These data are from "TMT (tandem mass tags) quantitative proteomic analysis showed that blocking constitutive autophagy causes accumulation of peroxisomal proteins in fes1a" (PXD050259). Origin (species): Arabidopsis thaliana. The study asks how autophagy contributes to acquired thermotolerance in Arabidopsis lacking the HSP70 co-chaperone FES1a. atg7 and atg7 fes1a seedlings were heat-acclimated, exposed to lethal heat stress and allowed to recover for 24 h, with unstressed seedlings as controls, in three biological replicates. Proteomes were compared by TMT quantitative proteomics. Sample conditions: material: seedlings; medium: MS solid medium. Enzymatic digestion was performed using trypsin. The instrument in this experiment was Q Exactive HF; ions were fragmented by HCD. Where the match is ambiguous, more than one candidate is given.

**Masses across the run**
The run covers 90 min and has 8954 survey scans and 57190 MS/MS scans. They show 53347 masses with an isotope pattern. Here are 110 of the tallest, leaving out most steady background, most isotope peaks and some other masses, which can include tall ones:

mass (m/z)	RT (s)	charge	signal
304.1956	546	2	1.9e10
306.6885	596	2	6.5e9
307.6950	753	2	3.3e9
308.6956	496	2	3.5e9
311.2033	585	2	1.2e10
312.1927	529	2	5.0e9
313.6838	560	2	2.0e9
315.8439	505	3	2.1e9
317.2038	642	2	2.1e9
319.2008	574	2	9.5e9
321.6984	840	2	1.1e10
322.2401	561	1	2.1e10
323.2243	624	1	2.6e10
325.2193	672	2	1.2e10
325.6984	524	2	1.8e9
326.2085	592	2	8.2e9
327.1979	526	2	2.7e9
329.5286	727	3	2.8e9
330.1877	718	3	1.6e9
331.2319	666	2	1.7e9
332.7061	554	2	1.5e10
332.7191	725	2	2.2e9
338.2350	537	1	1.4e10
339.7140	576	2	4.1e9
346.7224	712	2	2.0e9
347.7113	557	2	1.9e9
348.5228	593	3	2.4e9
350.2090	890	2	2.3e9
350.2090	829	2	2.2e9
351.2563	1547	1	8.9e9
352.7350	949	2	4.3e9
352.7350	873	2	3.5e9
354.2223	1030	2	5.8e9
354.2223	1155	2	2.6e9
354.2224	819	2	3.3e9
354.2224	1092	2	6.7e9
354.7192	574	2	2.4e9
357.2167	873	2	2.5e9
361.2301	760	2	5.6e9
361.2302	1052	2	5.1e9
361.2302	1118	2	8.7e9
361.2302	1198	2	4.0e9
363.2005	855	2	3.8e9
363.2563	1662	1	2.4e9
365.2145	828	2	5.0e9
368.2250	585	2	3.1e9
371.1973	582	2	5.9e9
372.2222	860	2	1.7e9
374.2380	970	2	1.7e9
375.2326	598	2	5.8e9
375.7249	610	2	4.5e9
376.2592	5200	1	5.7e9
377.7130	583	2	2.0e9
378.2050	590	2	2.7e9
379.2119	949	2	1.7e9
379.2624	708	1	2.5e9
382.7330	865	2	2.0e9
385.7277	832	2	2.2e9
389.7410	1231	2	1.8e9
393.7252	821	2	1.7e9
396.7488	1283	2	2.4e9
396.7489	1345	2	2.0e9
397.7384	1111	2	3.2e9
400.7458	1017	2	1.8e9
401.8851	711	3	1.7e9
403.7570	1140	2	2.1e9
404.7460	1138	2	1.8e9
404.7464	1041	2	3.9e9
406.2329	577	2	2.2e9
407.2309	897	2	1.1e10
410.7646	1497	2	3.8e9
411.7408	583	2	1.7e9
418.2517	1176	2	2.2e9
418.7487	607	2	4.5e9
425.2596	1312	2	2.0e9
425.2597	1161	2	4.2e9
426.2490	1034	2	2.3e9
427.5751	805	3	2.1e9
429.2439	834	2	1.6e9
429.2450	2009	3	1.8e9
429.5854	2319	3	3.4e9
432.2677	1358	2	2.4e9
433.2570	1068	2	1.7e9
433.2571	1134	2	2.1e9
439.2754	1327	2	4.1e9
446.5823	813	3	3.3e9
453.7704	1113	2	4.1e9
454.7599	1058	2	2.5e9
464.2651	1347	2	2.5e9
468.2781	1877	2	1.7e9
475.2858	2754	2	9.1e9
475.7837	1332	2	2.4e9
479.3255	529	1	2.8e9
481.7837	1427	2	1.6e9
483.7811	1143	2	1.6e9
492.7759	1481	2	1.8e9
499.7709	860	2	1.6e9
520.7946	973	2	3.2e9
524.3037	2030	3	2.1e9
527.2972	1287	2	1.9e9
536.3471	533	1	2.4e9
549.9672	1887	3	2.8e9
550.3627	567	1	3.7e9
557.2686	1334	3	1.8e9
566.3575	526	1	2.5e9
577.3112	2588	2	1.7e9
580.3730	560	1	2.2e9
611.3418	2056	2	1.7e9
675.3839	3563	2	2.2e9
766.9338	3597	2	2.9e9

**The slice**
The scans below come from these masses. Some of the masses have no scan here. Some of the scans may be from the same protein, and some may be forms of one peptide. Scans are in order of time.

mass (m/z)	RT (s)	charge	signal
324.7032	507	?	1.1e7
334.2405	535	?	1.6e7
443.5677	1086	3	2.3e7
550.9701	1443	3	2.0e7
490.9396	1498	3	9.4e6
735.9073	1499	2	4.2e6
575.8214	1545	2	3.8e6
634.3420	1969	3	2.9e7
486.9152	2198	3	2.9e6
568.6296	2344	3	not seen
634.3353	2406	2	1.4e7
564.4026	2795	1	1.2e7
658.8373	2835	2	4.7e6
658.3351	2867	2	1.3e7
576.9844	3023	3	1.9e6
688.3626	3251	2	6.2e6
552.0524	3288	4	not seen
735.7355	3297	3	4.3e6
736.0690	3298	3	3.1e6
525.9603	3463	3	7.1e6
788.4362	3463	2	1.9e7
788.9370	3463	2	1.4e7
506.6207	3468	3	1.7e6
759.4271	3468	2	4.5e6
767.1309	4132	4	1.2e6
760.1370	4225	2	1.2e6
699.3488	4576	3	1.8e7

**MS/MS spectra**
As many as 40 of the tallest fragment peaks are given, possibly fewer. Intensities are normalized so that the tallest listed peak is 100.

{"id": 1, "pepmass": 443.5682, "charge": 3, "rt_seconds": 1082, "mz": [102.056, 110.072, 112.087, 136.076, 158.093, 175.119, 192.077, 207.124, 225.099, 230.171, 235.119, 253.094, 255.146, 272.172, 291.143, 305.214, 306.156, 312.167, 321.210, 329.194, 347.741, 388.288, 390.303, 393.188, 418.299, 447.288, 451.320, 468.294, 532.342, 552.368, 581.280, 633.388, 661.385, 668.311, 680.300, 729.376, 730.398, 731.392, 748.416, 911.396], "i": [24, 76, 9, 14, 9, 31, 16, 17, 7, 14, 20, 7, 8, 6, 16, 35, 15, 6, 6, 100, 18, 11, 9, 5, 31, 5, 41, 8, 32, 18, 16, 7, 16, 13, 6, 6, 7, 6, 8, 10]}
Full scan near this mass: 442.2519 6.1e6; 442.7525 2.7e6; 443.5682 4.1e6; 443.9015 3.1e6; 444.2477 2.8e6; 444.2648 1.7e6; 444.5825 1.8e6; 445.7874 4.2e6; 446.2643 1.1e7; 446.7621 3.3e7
Sequences that fit:
- (+304.21)-LNESHDGPR - 99%
Labelled peaks: 102.056 = Imm-E, 110.072 = Imm-H, 112.087 = Imm-R-NH3, 158.093 = y(1)-NH3, 175.119 = y(1), 225.099 = SH internal, 253.094 = HD internal, 255.146 = y(2)-NH3, 272.172 = y(2), 291.143 = y(5) 2+, 305.214 = whole tag, 312.167 = y(3)-NH3, 329.194 = y(3), 390.303 = a(1), 418.299 = b(1), 532.342 = b(2), 581.280 = y(5), 633.388 = a(3), 661.385 = b(3), 668.311 = y(6), 731.392 = b(4)-NH3, 748.416 = b(4), 911.396 = y(8)

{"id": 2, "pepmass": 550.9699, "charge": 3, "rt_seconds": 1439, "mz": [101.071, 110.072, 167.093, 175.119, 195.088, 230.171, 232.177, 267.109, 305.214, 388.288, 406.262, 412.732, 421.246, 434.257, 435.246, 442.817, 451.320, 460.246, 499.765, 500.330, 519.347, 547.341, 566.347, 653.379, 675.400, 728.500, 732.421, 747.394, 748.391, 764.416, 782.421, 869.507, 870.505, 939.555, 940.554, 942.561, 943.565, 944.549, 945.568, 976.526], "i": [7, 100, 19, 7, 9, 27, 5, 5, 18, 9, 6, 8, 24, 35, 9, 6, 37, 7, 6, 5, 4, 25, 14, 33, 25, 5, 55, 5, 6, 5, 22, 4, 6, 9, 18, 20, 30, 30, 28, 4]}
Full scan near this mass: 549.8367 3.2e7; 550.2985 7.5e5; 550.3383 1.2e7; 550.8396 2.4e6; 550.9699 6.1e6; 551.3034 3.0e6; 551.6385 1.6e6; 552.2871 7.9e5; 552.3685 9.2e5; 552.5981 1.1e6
Sequences that fit:
- (+304.21)-EIQGHESDK(+304.21) - 99%
Labelled peaks: 101.071 = Imm-Q, 110.072 = Imm-H, 167.093 = GH-CO internal, 195.088 = GH internal, 267.109 = HE internal, 305.214 = whole tag, 406.262 = a(1), 434.257 = b(1), 435.246 = b(5) 2+, 451.320 = y(1), 460.246 = y(5) 2+, 499.765 = b(6) 2+, 519.347 = a(2), 547.341 = b(2), 566.347 = y(2), 653.379 = y(3), 675.400 = b(3), 732.421 = b(4), 764.416 = y(4)-H2O, 782.421 = y(4)

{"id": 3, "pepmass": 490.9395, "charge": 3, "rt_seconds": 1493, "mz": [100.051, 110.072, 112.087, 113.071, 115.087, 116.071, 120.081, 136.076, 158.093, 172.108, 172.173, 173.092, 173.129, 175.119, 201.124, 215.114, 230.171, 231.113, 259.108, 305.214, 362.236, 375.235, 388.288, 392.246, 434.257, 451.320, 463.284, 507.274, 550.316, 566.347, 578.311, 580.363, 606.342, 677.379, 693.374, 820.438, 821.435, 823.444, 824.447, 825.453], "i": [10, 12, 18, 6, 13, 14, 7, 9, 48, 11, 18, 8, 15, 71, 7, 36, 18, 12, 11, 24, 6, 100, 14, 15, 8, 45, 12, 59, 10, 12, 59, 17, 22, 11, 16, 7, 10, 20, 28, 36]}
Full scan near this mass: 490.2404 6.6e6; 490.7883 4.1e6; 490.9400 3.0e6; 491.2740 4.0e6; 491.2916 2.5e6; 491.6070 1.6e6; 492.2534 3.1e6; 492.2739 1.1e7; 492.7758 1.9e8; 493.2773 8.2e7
Sequences that fit:
- (+304.21)-SDAVNNDK(+304.21) - 90%
Labelled peaks: 305.214 = whole tag, 392.246 = b(1), 451.320 = y(1), 507.274 = b(2), 550.316 = a(3), 566.347 = y(2), 578.311 = b(3), 677.379 = b(4)

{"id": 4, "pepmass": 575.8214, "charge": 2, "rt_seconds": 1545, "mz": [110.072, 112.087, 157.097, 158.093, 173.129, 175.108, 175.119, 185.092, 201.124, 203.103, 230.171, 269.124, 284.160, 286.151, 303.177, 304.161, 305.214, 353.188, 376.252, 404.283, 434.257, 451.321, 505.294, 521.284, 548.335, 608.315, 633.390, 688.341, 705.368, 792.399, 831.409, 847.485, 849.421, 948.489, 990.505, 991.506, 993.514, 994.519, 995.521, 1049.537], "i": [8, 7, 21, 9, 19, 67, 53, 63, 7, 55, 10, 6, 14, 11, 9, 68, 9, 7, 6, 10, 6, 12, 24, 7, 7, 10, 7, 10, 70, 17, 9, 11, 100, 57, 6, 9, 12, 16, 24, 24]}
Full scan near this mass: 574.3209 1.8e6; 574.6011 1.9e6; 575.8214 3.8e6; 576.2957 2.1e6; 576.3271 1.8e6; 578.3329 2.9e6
Sequences that fit:
- (+304.21)-VTQVDER - 95%
Labelled peaks: 112.087 = Imm-R-NH3, 158.093 = y(1)-NH3, 175.119 = y(1), 286.151 = y(2)-H2O, 304.161 = y(2), 305.214 = whole tag, 404.283 = b(1), 633.390 = b(3), 847.485 = b(5)

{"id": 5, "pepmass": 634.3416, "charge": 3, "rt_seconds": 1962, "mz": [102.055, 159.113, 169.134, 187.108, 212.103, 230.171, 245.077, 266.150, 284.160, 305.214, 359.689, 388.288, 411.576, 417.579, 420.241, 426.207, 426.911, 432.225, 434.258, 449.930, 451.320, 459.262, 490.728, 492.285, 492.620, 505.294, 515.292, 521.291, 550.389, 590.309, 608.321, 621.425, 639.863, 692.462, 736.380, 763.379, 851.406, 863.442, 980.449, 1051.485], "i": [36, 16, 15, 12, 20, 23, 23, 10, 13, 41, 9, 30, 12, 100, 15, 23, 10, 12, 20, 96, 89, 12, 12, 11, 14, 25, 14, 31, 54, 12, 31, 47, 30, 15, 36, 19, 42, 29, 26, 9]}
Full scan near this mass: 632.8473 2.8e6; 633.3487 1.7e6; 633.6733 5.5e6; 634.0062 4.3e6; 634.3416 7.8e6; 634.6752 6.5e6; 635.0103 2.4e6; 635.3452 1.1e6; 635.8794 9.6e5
Sequences that fit:
- (+304.21)-DTSQDEAGTAAVK(+304.21) - 99%
Labelled peaks: 102.055 = Imm-E, 305.214 = whole tag, 420.241 = b(1), 451.320 = y(1), 521.291 = b(2), 550.389 = y(2), 590.309 = b(3)-H2O, 608.321 = b(3), 621.425 = y(3), 692.462 = y(4), 736.380 = b(4), 851.406 = b(5), 980.449 = b(6), 1051.485 = b(7)

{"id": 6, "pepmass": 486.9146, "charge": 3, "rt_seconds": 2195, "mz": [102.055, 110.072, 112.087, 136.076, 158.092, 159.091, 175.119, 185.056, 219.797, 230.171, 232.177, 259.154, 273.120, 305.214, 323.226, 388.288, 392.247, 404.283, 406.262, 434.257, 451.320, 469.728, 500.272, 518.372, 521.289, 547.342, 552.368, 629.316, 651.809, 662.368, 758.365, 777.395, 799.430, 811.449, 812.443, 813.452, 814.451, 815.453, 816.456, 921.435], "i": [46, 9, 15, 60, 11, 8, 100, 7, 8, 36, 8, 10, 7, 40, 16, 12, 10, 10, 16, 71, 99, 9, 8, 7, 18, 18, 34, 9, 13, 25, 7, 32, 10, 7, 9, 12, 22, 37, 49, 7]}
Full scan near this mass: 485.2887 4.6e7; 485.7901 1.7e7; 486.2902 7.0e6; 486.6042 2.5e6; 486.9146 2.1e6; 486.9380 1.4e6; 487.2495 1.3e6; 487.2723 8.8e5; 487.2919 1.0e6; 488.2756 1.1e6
Sequences that fit:
- (+304.21)-SEYEEWRR - 65%
- something unlisted - 35%
Labelled peaks: 102.055 = Imm-E, 112.087 = Imm-R-NH3, 136.076 = Imm-Y, 158.092 = y(1)-NH3, 159.091 = Imm-W, 175.119 = y(1), 259.154 = y(3) 2+, 305.214 = whole tag, 392.247 = b(1), 469.728 = y(6) 2+, 500.272 = y(3)-NH3, 521.289 = b(2), 629.316 = y(4)-NH3, 758.365 = y(5)-NH3

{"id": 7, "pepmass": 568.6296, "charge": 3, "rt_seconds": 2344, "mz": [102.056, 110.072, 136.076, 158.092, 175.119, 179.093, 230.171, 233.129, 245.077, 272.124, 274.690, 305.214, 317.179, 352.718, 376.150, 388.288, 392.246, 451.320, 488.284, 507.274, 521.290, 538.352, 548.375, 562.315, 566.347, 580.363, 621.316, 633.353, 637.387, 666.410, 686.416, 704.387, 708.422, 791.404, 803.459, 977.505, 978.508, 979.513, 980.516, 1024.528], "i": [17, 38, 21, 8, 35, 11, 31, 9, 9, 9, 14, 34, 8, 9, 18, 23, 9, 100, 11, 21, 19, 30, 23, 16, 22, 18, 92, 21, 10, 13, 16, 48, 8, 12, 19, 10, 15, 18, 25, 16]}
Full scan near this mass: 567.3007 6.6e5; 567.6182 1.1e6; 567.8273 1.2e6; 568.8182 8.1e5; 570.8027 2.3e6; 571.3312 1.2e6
Sequences that fit:
- (+304.21)-SDNPYDAADK(+304.21) - 99%
Labelled peaks: 136.076 = Imm-Y, 305.214 = whole tag, 376.150 = PYD internal, 392.246 = b(1), 451.320 = y(1), 507.274 = b(2), 566.347 = y(2), 621.316 = b(3), 637.387 = y(3), 708.422 = y(4)

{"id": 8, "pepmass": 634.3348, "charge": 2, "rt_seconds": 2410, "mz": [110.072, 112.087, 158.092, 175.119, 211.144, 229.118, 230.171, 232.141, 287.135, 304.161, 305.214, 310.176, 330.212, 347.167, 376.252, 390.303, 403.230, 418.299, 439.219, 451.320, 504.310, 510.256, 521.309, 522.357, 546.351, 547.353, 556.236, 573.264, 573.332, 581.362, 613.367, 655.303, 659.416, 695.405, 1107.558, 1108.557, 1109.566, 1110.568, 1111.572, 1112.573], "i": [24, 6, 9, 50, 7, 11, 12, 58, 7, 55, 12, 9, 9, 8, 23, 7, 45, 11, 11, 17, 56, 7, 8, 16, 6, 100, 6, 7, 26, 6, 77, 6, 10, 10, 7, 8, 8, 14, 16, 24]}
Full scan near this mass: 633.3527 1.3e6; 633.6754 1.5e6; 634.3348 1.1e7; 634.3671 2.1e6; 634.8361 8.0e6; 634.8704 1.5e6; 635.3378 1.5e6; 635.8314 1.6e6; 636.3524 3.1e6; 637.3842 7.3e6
Sequences that fit:
- (+304.21)-IYNPEDGR - 99%
Labelled peaks: 112.087 = Imm-R-NH3, 158.092 = y(1)-NH3, 175.119 = y(1), 232.141 = y(2), 287.135 = y(5) 2+, 305.214 = whole tag, 347.167 = y(3), 390.303 = a(1), 418.299 = b(1), 556.236 = y(5)-NH3, 573.264 = y(5), 581.362 = b(2), 695.405 = b(3)

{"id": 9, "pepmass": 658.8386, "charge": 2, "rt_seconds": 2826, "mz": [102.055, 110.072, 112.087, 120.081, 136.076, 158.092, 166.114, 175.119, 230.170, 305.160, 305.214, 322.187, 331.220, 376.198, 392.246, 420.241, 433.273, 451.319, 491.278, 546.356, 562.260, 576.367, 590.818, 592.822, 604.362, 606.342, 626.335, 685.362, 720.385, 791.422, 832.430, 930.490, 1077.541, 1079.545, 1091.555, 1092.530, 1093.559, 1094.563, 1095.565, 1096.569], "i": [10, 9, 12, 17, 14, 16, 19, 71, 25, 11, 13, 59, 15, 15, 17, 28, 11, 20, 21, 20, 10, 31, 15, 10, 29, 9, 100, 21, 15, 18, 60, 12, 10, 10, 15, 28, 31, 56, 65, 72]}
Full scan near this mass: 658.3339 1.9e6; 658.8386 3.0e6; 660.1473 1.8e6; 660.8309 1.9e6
Sequences that fit:
- (+304.21)-DAIM(+15.99)NEFR isolated at M+1 - 99%
Labelled peaks: 102.055 = Imm-E, 112.087 = Imm-R-NH3, 120.081 = Imm-F, 158.092 = y(1)-NH3, 175.119 = y(1), 305.160 = y(2)-NH3, 305.214 = whole tag, 322.187 = y(2), 392.246 = a(1), 420.241 = b(1), 491.278 = b(2), 576.367 = a(3), 604.362 = b(3), 626.335 = prec-CH4SO 2+, 832.430 = y(7)-CH4SO, 930.490 = b(6)-CH4SO

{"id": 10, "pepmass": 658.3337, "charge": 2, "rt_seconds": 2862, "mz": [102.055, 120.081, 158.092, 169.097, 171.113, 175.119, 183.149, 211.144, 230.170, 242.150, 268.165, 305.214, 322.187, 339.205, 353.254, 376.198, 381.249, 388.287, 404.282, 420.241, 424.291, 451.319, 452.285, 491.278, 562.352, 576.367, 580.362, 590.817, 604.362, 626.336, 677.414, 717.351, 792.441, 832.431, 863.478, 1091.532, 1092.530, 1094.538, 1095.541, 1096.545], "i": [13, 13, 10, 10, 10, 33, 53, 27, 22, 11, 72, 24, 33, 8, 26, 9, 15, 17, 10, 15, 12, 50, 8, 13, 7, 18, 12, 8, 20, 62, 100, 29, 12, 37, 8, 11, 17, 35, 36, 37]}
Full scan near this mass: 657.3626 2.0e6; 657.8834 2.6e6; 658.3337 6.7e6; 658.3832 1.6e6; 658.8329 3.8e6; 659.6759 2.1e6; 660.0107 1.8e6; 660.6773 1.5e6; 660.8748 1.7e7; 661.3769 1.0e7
Sequences that fit:
- (+304.21)-DAIM(+15.99)NEFR - 99%
Labelled peaks: 102.055 = Imm-E, 120.081 = Imm-F, 158.092 = y(1)-NH3, 175.119 = y(1), 305.214 = whole tag, 322.187 = y(2), 420.241 = b(1), 491.278 = b(2), 576.367 = a(3), 604.362 = b(3), 626.336 = prec-CH4SO 2+, 832.431 = y(7)-CH4SO

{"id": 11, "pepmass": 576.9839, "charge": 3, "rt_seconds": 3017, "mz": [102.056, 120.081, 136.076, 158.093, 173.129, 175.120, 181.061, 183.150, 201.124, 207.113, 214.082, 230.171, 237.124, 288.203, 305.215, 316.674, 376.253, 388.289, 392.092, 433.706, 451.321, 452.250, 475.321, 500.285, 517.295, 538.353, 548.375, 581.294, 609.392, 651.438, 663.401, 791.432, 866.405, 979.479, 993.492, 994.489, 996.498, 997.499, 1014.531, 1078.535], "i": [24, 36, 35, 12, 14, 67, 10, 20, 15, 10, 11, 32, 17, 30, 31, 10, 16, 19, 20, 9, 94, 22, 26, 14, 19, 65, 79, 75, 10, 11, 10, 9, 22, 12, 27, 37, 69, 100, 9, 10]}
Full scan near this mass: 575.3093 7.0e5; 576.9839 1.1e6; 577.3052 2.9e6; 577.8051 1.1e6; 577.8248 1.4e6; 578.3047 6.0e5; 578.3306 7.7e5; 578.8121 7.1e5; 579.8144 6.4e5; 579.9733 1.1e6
Sequences that fit:
- (+304.21)-M(+15.99)EPIDGDLSK(+304.21) - 99%
Labelled peaks: 102.056 = Imm-E, 305.215 = whole tag, 451.321 = y(1), 452.250 = b(1), 517.295 = y(7)-H2O 2+, 538.353 = y(2), 581.294 = b(2), 651.438 = y(3), 791.432 = b(4)

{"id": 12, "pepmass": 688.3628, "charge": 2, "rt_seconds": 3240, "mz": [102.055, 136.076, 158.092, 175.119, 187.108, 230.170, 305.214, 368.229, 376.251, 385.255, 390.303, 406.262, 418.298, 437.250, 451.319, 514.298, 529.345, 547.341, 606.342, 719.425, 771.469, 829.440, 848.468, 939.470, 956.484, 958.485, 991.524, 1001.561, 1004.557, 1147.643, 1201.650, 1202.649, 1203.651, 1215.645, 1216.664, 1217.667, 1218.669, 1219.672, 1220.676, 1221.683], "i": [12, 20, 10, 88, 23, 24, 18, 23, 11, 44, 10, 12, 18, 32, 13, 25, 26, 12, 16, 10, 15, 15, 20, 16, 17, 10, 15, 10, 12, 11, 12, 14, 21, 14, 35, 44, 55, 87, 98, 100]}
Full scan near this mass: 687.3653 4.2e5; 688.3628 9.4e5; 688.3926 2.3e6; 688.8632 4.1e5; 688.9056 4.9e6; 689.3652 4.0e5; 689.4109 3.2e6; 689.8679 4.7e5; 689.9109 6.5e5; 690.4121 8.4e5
Sequences that fit:
- (+304.21)-DQIYDVYR - 90%
Labelled peaks: 136.076 = Imm-Y, 158.092 = y(1)-NH3, 175.119 = y(1), 305.214 = whole tag, 437.250 = y(3), 939.470 = b(5), 956.484 = y(7)
Another precursor seems to contribute: (+304.21)-ATEIEVGVVR (2+, m/z 688.91): 529.345 = y(5), 606.342 = b(3), 719.425 = b(4), 771.469 = y(7), 848.468 = b(5), 1001.561 = y(9), 1004.557 = b(7)

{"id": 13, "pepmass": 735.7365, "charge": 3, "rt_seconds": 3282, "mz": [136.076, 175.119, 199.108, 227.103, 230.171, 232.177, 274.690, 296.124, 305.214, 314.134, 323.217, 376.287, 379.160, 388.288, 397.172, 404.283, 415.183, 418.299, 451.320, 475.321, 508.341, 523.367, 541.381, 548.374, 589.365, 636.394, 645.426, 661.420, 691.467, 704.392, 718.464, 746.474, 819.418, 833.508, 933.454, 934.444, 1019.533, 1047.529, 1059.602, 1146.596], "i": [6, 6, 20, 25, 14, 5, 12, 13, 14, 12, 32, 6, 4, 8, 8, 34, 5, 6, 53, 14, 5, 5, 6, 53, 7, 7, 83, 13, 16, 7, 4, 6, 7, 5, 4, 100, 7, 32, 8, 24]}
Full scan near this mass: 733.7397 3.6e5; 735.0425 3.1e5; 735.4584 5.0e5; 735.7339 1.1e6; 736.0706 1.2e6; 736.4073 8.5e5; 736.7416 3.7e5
Sequences that fit:
- (+304.21)-VANDDDIVPESTPPK(+304.21) - 99%
Labelled peaks: 199.108 = TP internal, 227.103 = PE internal, 274.690 = y(2) 2+, 296.124 = PES-H2O internal, 305.214 = whole tag, 314.134 = PES internal, 323.217 = y(3) 2+, 376.287 = a(1), 404.283 = b(1), 415.183 = PEST internal, 451.320 = y(1), 475.321 = b(2), 548.374 = y(2), 589.365 = b(3), 645.426 = y(3), 704.392 = b(4), 746.474 = y(4), 819.418 = b(5), 833.508 = y(5), 934.444 = b(6), 1019.533 = a(7), 1047.529 = b(7), 1059.602 = y(7), 1146.596 = b(8)

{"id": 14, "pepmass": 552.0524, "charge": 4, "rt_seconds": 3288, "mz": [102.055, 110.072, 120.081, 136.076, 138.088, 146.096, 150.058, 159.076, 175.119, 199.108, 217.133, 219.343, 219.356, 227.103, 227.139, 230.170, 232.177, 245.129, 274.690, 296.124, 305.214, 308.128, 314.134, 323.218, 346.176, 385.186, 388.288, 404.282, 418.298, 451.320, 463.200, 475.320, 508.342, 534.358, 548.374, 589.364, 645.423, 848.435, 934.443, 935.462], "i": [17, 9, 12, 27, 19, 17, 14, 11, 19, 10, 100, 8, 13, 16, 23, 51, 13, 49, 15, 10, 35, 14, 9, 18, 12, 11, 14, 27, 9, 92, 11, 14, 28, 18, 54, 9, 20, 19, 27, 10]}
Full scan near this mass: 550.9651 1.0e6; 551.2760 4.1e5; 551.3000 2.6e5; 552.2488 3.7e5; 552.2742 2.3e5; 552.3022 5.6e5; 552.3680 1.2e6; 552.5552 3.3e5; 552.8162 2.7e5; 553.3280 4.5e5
Same neutral mass as scan 13, in a different charge state and at about the same time. Shared peaks include scan 13's b(2), b(3), b(6), y(1), y(2), y(2) 2+, y(3) and y(3) 2+.
Sequences that fit:
- (+304.21)-VANDDDIVPESTPPK(+304.21) - 99%
Labelled peaks: 102.055 = Imm-E, 274.690 = y(2) 2+, 296.124 = PES-H2O internal, 305.214 = whole tag, 314.134 = PES internal, 323.218 = y(3) 2+, 404.282 = b(1), 451.320 = y(1), 475.320 = b(2), 548.374 = y(2), 589.364 = b(3), 645.423 = y(3), 934.443 = b(6)

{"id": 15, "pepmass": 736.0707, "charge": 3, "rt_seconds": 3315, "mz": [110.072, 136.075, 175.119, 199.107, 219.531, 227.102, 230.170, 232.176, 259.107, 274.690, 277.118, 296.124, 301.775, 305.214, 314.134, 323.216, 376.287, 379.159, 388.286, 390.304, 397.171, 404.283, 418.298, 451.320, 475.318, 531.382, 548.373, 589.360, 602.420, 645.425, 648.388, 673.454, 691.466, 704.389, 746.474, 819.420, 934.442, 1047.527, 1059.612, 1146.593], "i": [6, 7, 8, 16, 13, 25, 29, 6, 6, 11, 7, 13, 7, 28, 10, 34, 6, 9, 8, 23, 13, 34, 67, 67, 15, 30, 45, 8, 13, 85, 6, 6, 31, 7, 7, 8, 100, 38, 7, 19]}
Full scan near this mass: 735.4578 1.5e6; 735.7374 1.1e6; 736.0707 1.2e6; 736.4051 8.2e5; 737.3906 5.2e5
Sequences that fit:
- (+304.21)-VANDDDIVPESTPPK(+304.21) isolated at M+1 - 99%
Labelled peaks: 199.107 = TP internal, 227.102 = PE internal, 274.690 = y(2) 2+, 296.124 = PES-H2O internal, 305.214 = whole tag, 314.134 = PES internal, 323.216 = y(3) 2+, 376.287 = a(1), 404.283 = b(1), 451.320 = y(1), 475.318 = b(2), 548.373 = y(2), 589.360 = b(3), 645.425 = y(3), 704.389 = b(4), 746.474 = y(4), 819.420 = b(5), 934.442 = b(6), 1047.527 = b(7), 1146.593 = b(8)

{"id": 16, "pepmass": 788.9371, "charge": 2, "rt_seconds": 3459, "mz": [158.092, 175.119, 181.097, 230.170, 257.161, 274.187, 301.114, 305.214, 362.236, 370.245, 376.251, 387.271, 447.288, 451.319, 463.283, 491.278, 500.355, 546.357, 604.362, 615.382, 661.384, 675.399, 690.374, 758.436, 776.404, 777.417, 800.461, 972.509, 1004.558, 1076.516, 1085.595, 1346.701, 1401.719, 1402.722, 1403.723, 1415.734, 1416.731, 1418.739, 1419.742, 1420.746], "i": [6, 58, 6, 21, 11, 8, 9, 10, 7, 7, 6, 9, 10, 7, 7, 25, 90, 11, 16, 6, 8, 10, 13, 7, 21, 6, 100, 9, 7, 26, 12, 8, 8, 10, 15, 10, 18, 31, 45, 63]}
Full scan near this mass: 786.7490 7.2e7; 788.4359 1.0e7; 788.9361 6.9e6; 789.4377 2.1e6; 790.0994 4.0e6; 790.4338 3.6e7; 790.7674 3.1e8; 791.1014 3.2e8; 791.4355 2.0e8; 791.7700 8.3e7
Sequences that fit:
- (+304.21)-GEIGDGQDILVR isolated at M+1 - 99%
Labelled peaks: 158.092 = y(1)-NH3, 175.119 = y(1), 257.161 = y(2)-NH3, 274.187 = y(2), 301.114 = DGQ internal, 305.214 = whole tag, 362.236 = b(1), 370.245 = y(3)-NH3, 387.271 = y(3), 463.283 = a(2), 491.278 = b(2), 500.355 = y(4), 604.362 = b(3), 615.382 = y(5), 661.384 = b(4), 776.404 = b(5), 800.461 = y(7), 972.509 = y(9), 1076.516 = b(8), 1085.595 = y(10)

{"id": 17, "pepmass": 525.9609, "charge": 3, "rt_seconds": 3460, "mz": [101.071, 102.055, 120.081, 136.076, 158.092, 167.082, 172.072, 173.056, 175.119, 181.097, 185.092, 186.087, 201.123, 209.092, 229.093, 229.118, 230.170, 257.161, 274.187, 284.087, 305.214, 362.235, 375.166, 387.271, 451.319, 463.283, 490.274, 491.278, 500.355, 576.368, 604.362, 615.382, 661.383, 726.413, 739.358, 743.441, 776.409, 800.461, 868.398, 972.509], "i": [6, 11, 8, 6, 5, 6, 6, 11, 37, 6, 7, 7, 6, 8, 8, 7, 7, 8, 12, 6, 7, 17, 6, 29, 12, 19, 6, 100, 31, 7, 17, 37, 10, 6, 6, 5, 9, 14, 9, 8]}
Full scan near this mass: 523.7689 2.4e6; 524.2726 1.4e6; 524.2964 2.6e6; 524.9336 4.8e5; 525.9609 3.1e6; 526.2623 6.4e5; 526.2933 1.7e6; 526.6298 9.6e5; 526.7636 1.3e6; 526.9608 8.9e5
Sequences that fit:
- (+304.21)-GEIGDGQDILVR - 99%
Labelled peaks: 101.071 = Imm-Q, 102.055 = Imm-E, 158.092 = y(1)-NH3, 173.056 = GD internal, 175.119 = y(1), 186.087 = GQ internal, 201.123 = DI-CO internal, 229.118 = DI internal, 257.161 = y(2)-NH3, 274.187 = y(2), 305.214 = whole tag, 362.235 = b(1), 387.271 = y(3), 463.283 = a(2), 491.278 = b(2), 500.355 = y(4), 576.368 = a(3), 604.362 = b(3), 615.382 = y(5), 661.383 = b(4), 726.413 = y(6)-NH3, 743.441 = y(6), 776.409 = b(5), 800.461 = y(7), 972.509 = y(9)

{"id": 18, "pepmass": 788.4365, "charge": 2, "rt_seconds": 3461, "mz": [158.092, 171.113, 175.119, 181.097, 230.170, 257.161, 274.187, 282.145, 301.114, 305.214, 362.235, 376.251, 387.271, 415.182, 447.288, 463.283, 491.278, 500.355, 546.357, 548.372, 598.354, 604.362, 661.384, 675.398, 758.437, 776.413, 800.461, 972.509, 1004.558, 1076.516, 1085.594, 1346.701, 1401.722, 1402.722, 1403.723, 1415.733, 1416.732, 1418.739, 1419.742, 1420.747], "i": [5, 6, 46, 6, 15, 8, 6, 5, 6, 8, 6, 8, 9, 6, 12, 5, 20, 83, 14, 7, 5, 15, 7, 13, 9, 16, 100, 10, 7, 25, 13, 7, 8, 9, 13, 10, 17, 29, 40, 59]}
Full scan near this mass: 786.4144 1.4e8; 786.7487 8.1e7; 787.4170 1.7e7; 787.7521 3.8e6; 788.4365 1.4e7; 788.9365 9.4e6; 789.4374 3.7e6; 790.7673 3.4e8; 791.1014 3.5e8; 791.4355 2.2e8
The same neutral mass as scan 17, at another charge and at about the same time. Recurring here: scan 17's b(4), b(5), y(1), y(2), y(3), y(4), y(7) and y(9).
Sequences that fit:
- (+304.21)-GEIGDGQDILVR - 99%
Labelled peaks: 158.092 = y(1)-NH3, 171.113 = IG internal, 175.119 = y(1), 257.161 = y(2)-NH3, 274.187 = y(2), 301.114 = DGQ internal, 305.214 = whole tag, 362.235 = b(1), 387.271 = y(3), 415.182 = EIGD internal, 463.283 = a(2), 491.278 = b(2), 500.355 = y(4), 598.354 = y(5)-NH3, 604.362 = b(3), 661.384 = b(4), 776.413 = b(5), 800.461 = y(7), 972.509 = y(9), 1076.516 = b(8), 1085.594 = y(10)

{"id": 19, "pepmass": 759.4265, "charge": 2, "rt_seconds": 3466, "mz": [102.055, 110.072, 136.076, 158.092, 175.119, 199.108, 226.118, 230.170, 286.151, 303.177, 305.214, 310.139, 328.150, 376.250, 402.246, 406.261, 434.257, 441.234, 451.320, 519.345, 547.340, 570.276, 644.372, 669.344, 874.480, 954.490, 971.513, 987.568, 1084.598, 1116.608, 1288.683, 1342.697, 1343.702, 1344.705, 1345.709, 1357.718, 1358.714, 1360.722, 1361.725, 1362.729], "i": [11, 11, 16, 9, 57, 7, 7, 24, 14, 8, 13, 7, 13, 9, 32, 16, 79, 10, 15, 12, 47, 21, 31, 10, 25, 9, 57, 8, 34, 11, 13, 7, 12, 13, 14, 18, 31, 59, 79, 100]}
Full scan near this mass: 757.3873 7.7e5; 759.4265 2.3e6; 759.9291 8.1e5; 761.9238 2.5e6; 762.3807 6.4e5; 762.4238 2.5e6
Sequences that fit:
- (+304.21)-EIPTELEVQR - 99%
Labelled peaks: 102.055 = Imm-E, 158.092 = y(1)-NH3, 175.119 = y(1), 199.108 = PT internal, 286.151 = y(2)-NH3, 303.177 = y(2), 305.214 = whole tag, 310.139 = PTE-H2O internal, 328.150 = PTE internal, 402.246 = y(3), 406.261 = a(1), 434.257 = b(1), 441.234 = IPTE internal, 519.345 = a(2), 547.340 = b(2), 570.276 = PTELE internal, 644.372 = y(5), 669.344 = PTELEV internal, 874.480 = b(5), 954.490 = y(8)-NH3, 971.513 = y(8), 987.568 = b(6), 1084.598 = y(9), 1116.608 = b(7)

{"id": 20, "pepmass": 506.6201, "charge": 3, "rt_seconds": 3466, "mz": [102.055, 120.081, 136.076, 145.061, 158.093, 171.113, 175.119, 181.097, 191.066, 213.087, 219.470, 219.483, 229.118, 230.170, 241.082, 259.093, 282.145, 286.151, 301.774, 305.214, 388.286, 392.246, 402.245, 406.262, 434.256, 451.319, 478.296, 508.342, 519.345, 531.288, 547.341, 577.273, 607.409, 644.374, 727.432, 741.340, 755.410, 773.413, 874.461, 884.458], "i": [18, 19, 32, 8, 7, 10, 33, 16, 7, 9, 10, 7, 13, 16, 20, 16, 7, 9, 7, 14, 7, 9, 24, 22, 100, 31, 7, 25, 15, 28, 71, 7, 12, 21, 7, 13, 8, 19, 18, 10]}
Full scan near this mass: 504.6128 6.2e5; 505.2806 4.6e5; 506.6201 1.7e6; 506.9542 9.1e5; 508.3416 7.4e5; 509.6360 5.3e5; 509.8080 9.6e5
The same neutral mass as scan 19, at another charge and at about the same time. Shared peaks include that scan's b(1), b(2), y(1), y(3) and y(5).
Sequences that fit:
- (+304.21)-EIPTELEVQR - 99%
Labelled peaks: 102.055 = Imm-E, 158.093 = y(1)-NH3, 175.119 = y(1), 229.118 = EV internal, 286.151 = y(2)-NH3, 305.214 = whole tag, 402.245 = y(3), 406.262 = a(1), 434.256 = b(1), 519.345 = a(2), 531.288 = y(4), 547.341 = b(2), 644.374 = y(5), 727.432 = b(4)-H2O, 755.410 = y(6)-H2O, 773.413 = y(6), 874.461 = y(7)

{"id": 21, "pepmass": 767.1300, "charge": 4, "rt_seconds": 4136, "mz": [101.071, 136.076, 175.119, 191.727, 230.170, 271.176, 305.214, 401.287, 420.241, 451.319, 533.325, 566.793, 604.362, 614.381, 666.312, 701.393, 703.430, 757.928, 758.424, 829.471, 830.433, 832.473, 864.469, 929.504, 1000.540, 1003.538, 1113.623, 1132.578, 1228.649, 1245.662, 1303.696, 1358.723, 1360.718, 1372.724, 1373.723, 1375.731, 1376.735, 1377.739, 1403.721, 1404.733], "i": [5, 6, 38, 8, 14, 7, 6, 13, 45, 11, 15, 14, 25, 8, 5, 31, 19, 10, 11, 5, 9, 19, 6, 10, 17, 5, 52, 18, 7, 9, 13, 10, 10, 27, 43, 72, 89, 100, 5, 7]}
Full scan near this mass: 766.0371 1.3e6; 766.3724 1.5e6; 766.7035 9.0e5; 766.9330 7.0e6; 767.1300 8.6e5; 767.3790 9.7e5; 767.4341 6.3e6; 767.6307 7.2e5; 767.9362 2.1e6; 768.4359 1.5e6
Sequences that fit:
- (+304.21)-HDAIADQM(+15.99)EIDAYDSQISQYK(+304.21) - 60%
- something unlisted - 40%
Labelled peaks: 101.071 = Imm-Q, 136.076 = Imm-Y, 305.214 = whole tag, 451.319 = y(1), 614.381 = y(2), 666.312 = b(9) 2+, 829.471 = y(4)
Another precursor seems to contribute: (+304.21)-DLAVEGNEIIR (2+, m/z 766.93): 175.119 = y(1), 401.287 = y(3), 533.325 = b(2), 604.362 = b(3), 701.393 = y(6), 703.430 = b(4), 830.433 = y(7), 832.473 = b(5), 929.504 = y(8), 1000.540 = y(9), 1003.538 = b(7), 1113.623 = y(10), 1132.578 = b(8), 1245.662 = b(9)

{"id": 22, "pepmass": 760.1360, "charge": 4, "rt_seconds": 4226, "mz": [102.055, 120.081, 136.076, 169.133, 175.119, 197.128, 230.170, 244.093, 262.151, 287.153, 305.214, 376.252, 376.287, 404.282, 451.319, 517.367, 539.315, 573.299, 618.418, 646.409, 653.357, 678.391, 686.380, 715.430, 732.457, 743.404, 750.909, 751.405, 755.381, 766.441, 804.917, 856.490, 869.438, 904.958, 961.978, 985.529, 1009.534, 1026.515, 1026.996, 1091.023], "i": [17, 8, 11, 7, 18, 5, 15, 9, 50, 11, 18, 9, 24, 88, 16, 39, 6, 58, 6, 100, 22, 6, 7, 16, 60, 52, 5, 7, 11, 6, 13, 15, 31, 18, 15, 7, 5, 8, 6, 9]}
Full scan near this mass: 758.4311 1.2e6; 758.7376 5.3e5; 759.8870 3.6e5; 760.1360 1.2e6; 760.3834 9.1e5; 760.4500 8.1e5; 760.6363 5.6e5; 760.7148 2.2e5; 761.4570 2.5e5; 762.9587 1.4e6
Sequences that fit:
- (+304.21)-AYNLQDAGRDTVEANEELGLPVDSR isolated at M+1 - 99%
Labelled peaks: 102.055 = Imm-E, 136.076 = Imm-Y, 169.133 = PV-CO internal, 175.119 = y(1), 197.128 = PV internal, 244.093 = QD internal, 262.151 = y(2), 287.153 = y(5) 2+, 305.214 = whole tag, 376.252 = b(1), 539.315 = b(2), 573.299 = y(5), 653.357 = b(3), 686.380 = y(6), 743.404 = y(7), 755.381 = b(11) 2+, 766.441 = b(4), 804.917 = b(12) 2+, 856.490 = y(8), 869.438 = b(13) 2+, 904.958 = b(14) 2+, 961.978 = b(15) 2+, 985.529 = y(9), 1009.534 = b(6), 1091.023 = b(17) 2+

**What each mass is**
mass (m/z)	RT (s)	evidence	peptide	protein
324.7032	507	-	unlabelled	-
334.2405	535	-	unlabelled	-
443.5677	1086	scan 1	(+304.21)-LNESHDGPR	VLN2
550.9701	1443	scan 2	(+304.21)-EIQGHESDK(+304.21)	VLN2 (or a close relative)
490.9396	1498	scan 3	(+304.21)-SDAVNNDK(+304.21)	hypothetical protein (A0A7G2EML3)
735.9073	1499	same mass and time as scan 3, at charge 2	(+304.21)-SDAVNNDK(+304.21)	hypothetical protein (A0A7G2EML3)
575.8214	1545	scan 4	(+304.21)-VTQVDER	VLN2
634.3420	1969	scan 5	(+304.21)-DTSQDEAGTAAVK(+304.21)	VLN2 (or a close relative)
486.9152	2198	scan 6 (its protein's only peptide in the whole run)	(+304.21)-SEYEEWRR (uncertain)	Carboxymethylenebutenolidase homolog (F4HYC8), if the peptide is right (rests on one peptide)
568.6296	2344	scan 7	(+304.21)-SDNPYDAADK(+304.21)	hypothetical protein (A0A7G2EML3)
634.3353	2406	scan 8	(+304.21)-IYNPEDGR	ATFDB2
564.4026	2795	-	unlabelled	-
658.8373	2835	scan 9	(+304.21)-DAIM(+15.99)NEFR isolated at M+1	EIF4A3
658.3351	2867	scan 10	(+304.21)-DAIM(+15.99)NEFR	EIF4A3
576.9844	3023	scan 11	(+304.21)-M(+15.99)EPIDGDLSK(+304.21)	VLN2
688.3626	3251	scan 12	(+304.21)-DQIYDVYR	EIF4A3 (or a close relative)
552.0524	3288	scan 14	(+304.21)-VANDDDIVPESTPPK(+304.21)	VLN2
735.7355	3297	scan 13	(+304.21)-VANDDDIVPESTPPK(+304.21)	VLN2
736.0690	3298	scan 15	(+304.21)-VANDDDIVPESTPPK(+304.21) isolated at M+1	VLN2
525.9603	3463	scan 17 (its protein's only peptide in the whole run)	(+304.21)-GEIGDGQDILVR	RIBA1 (rests on one peptide)
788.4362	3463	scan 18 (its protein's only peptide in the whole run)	(+304.21)-GEIGDGQDILVR	RIBA1 (rests on one peptide)
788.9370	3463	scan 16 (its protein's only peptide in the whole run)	(+304.21)-GEIGDGQDILVR isolated at M+1	RIBA1 (rests on one peptide)
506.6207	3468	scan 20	(+304.21)-EIPTELEVQR	ATFDB2
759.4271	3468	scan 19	(+304.21)-EIPTELEVQR	ATFDB2
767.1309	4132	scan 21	(+304.21)-HDAIADQM(+15.99)EIDAYDSQISQYK(+304.21) (uncertain)	hypothetical protein (A0A7G2EML3), if the peptide is right
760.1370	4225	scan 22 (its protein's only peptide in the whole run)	(+304.21)-AYNLQDAGRDTVEANEELGLPVDSR isolated at M+1	RIBA1 (rests on one peptide)
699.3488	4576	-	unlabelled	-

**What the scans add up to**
- Scans 1, 2, 4, 5, 11, 13, 14 and 15: 6 peptides of Villin-2 (VLN2, O81644). These scans cover residues 70-82, 99-107, 239-253, 262-271, 295-301 and 783-791 of its 976 residues. 2 of the peptides could also come from a close relative.
- Scans 3 and 7: 2 peptides of hypothetical protein (AT9943_LOCUS11431, A0A7G2EML3). These scans cover residues 443-452 and 545-552 of its 788 residues. Scan 21 may belong here too.
- Scans 8, 19 and 20: 2 peptides of F-box protein (DUF295) (ATFDB2, Q9SXC7). These scans cover residues 77-84 and 207-216 of its 413 residues.
- Scans 9, 10 and 12: 2 peptides of Eukaryotic initiation factor 4A-III homolog (EIF4A3, Q94A52). These scans cover residues 196-203 and 314-321 of its 408 residues. 1 of the peptides could also come from a close relative.
- Scans 16, 17, 18 and 22: 2 peptides of Bifunctional riboflavin biosynthesis protein RIBA 1, chloroplastic (RIBA1, P47924). These scans cover residues 368-379 and 435-459 of its 543 residues.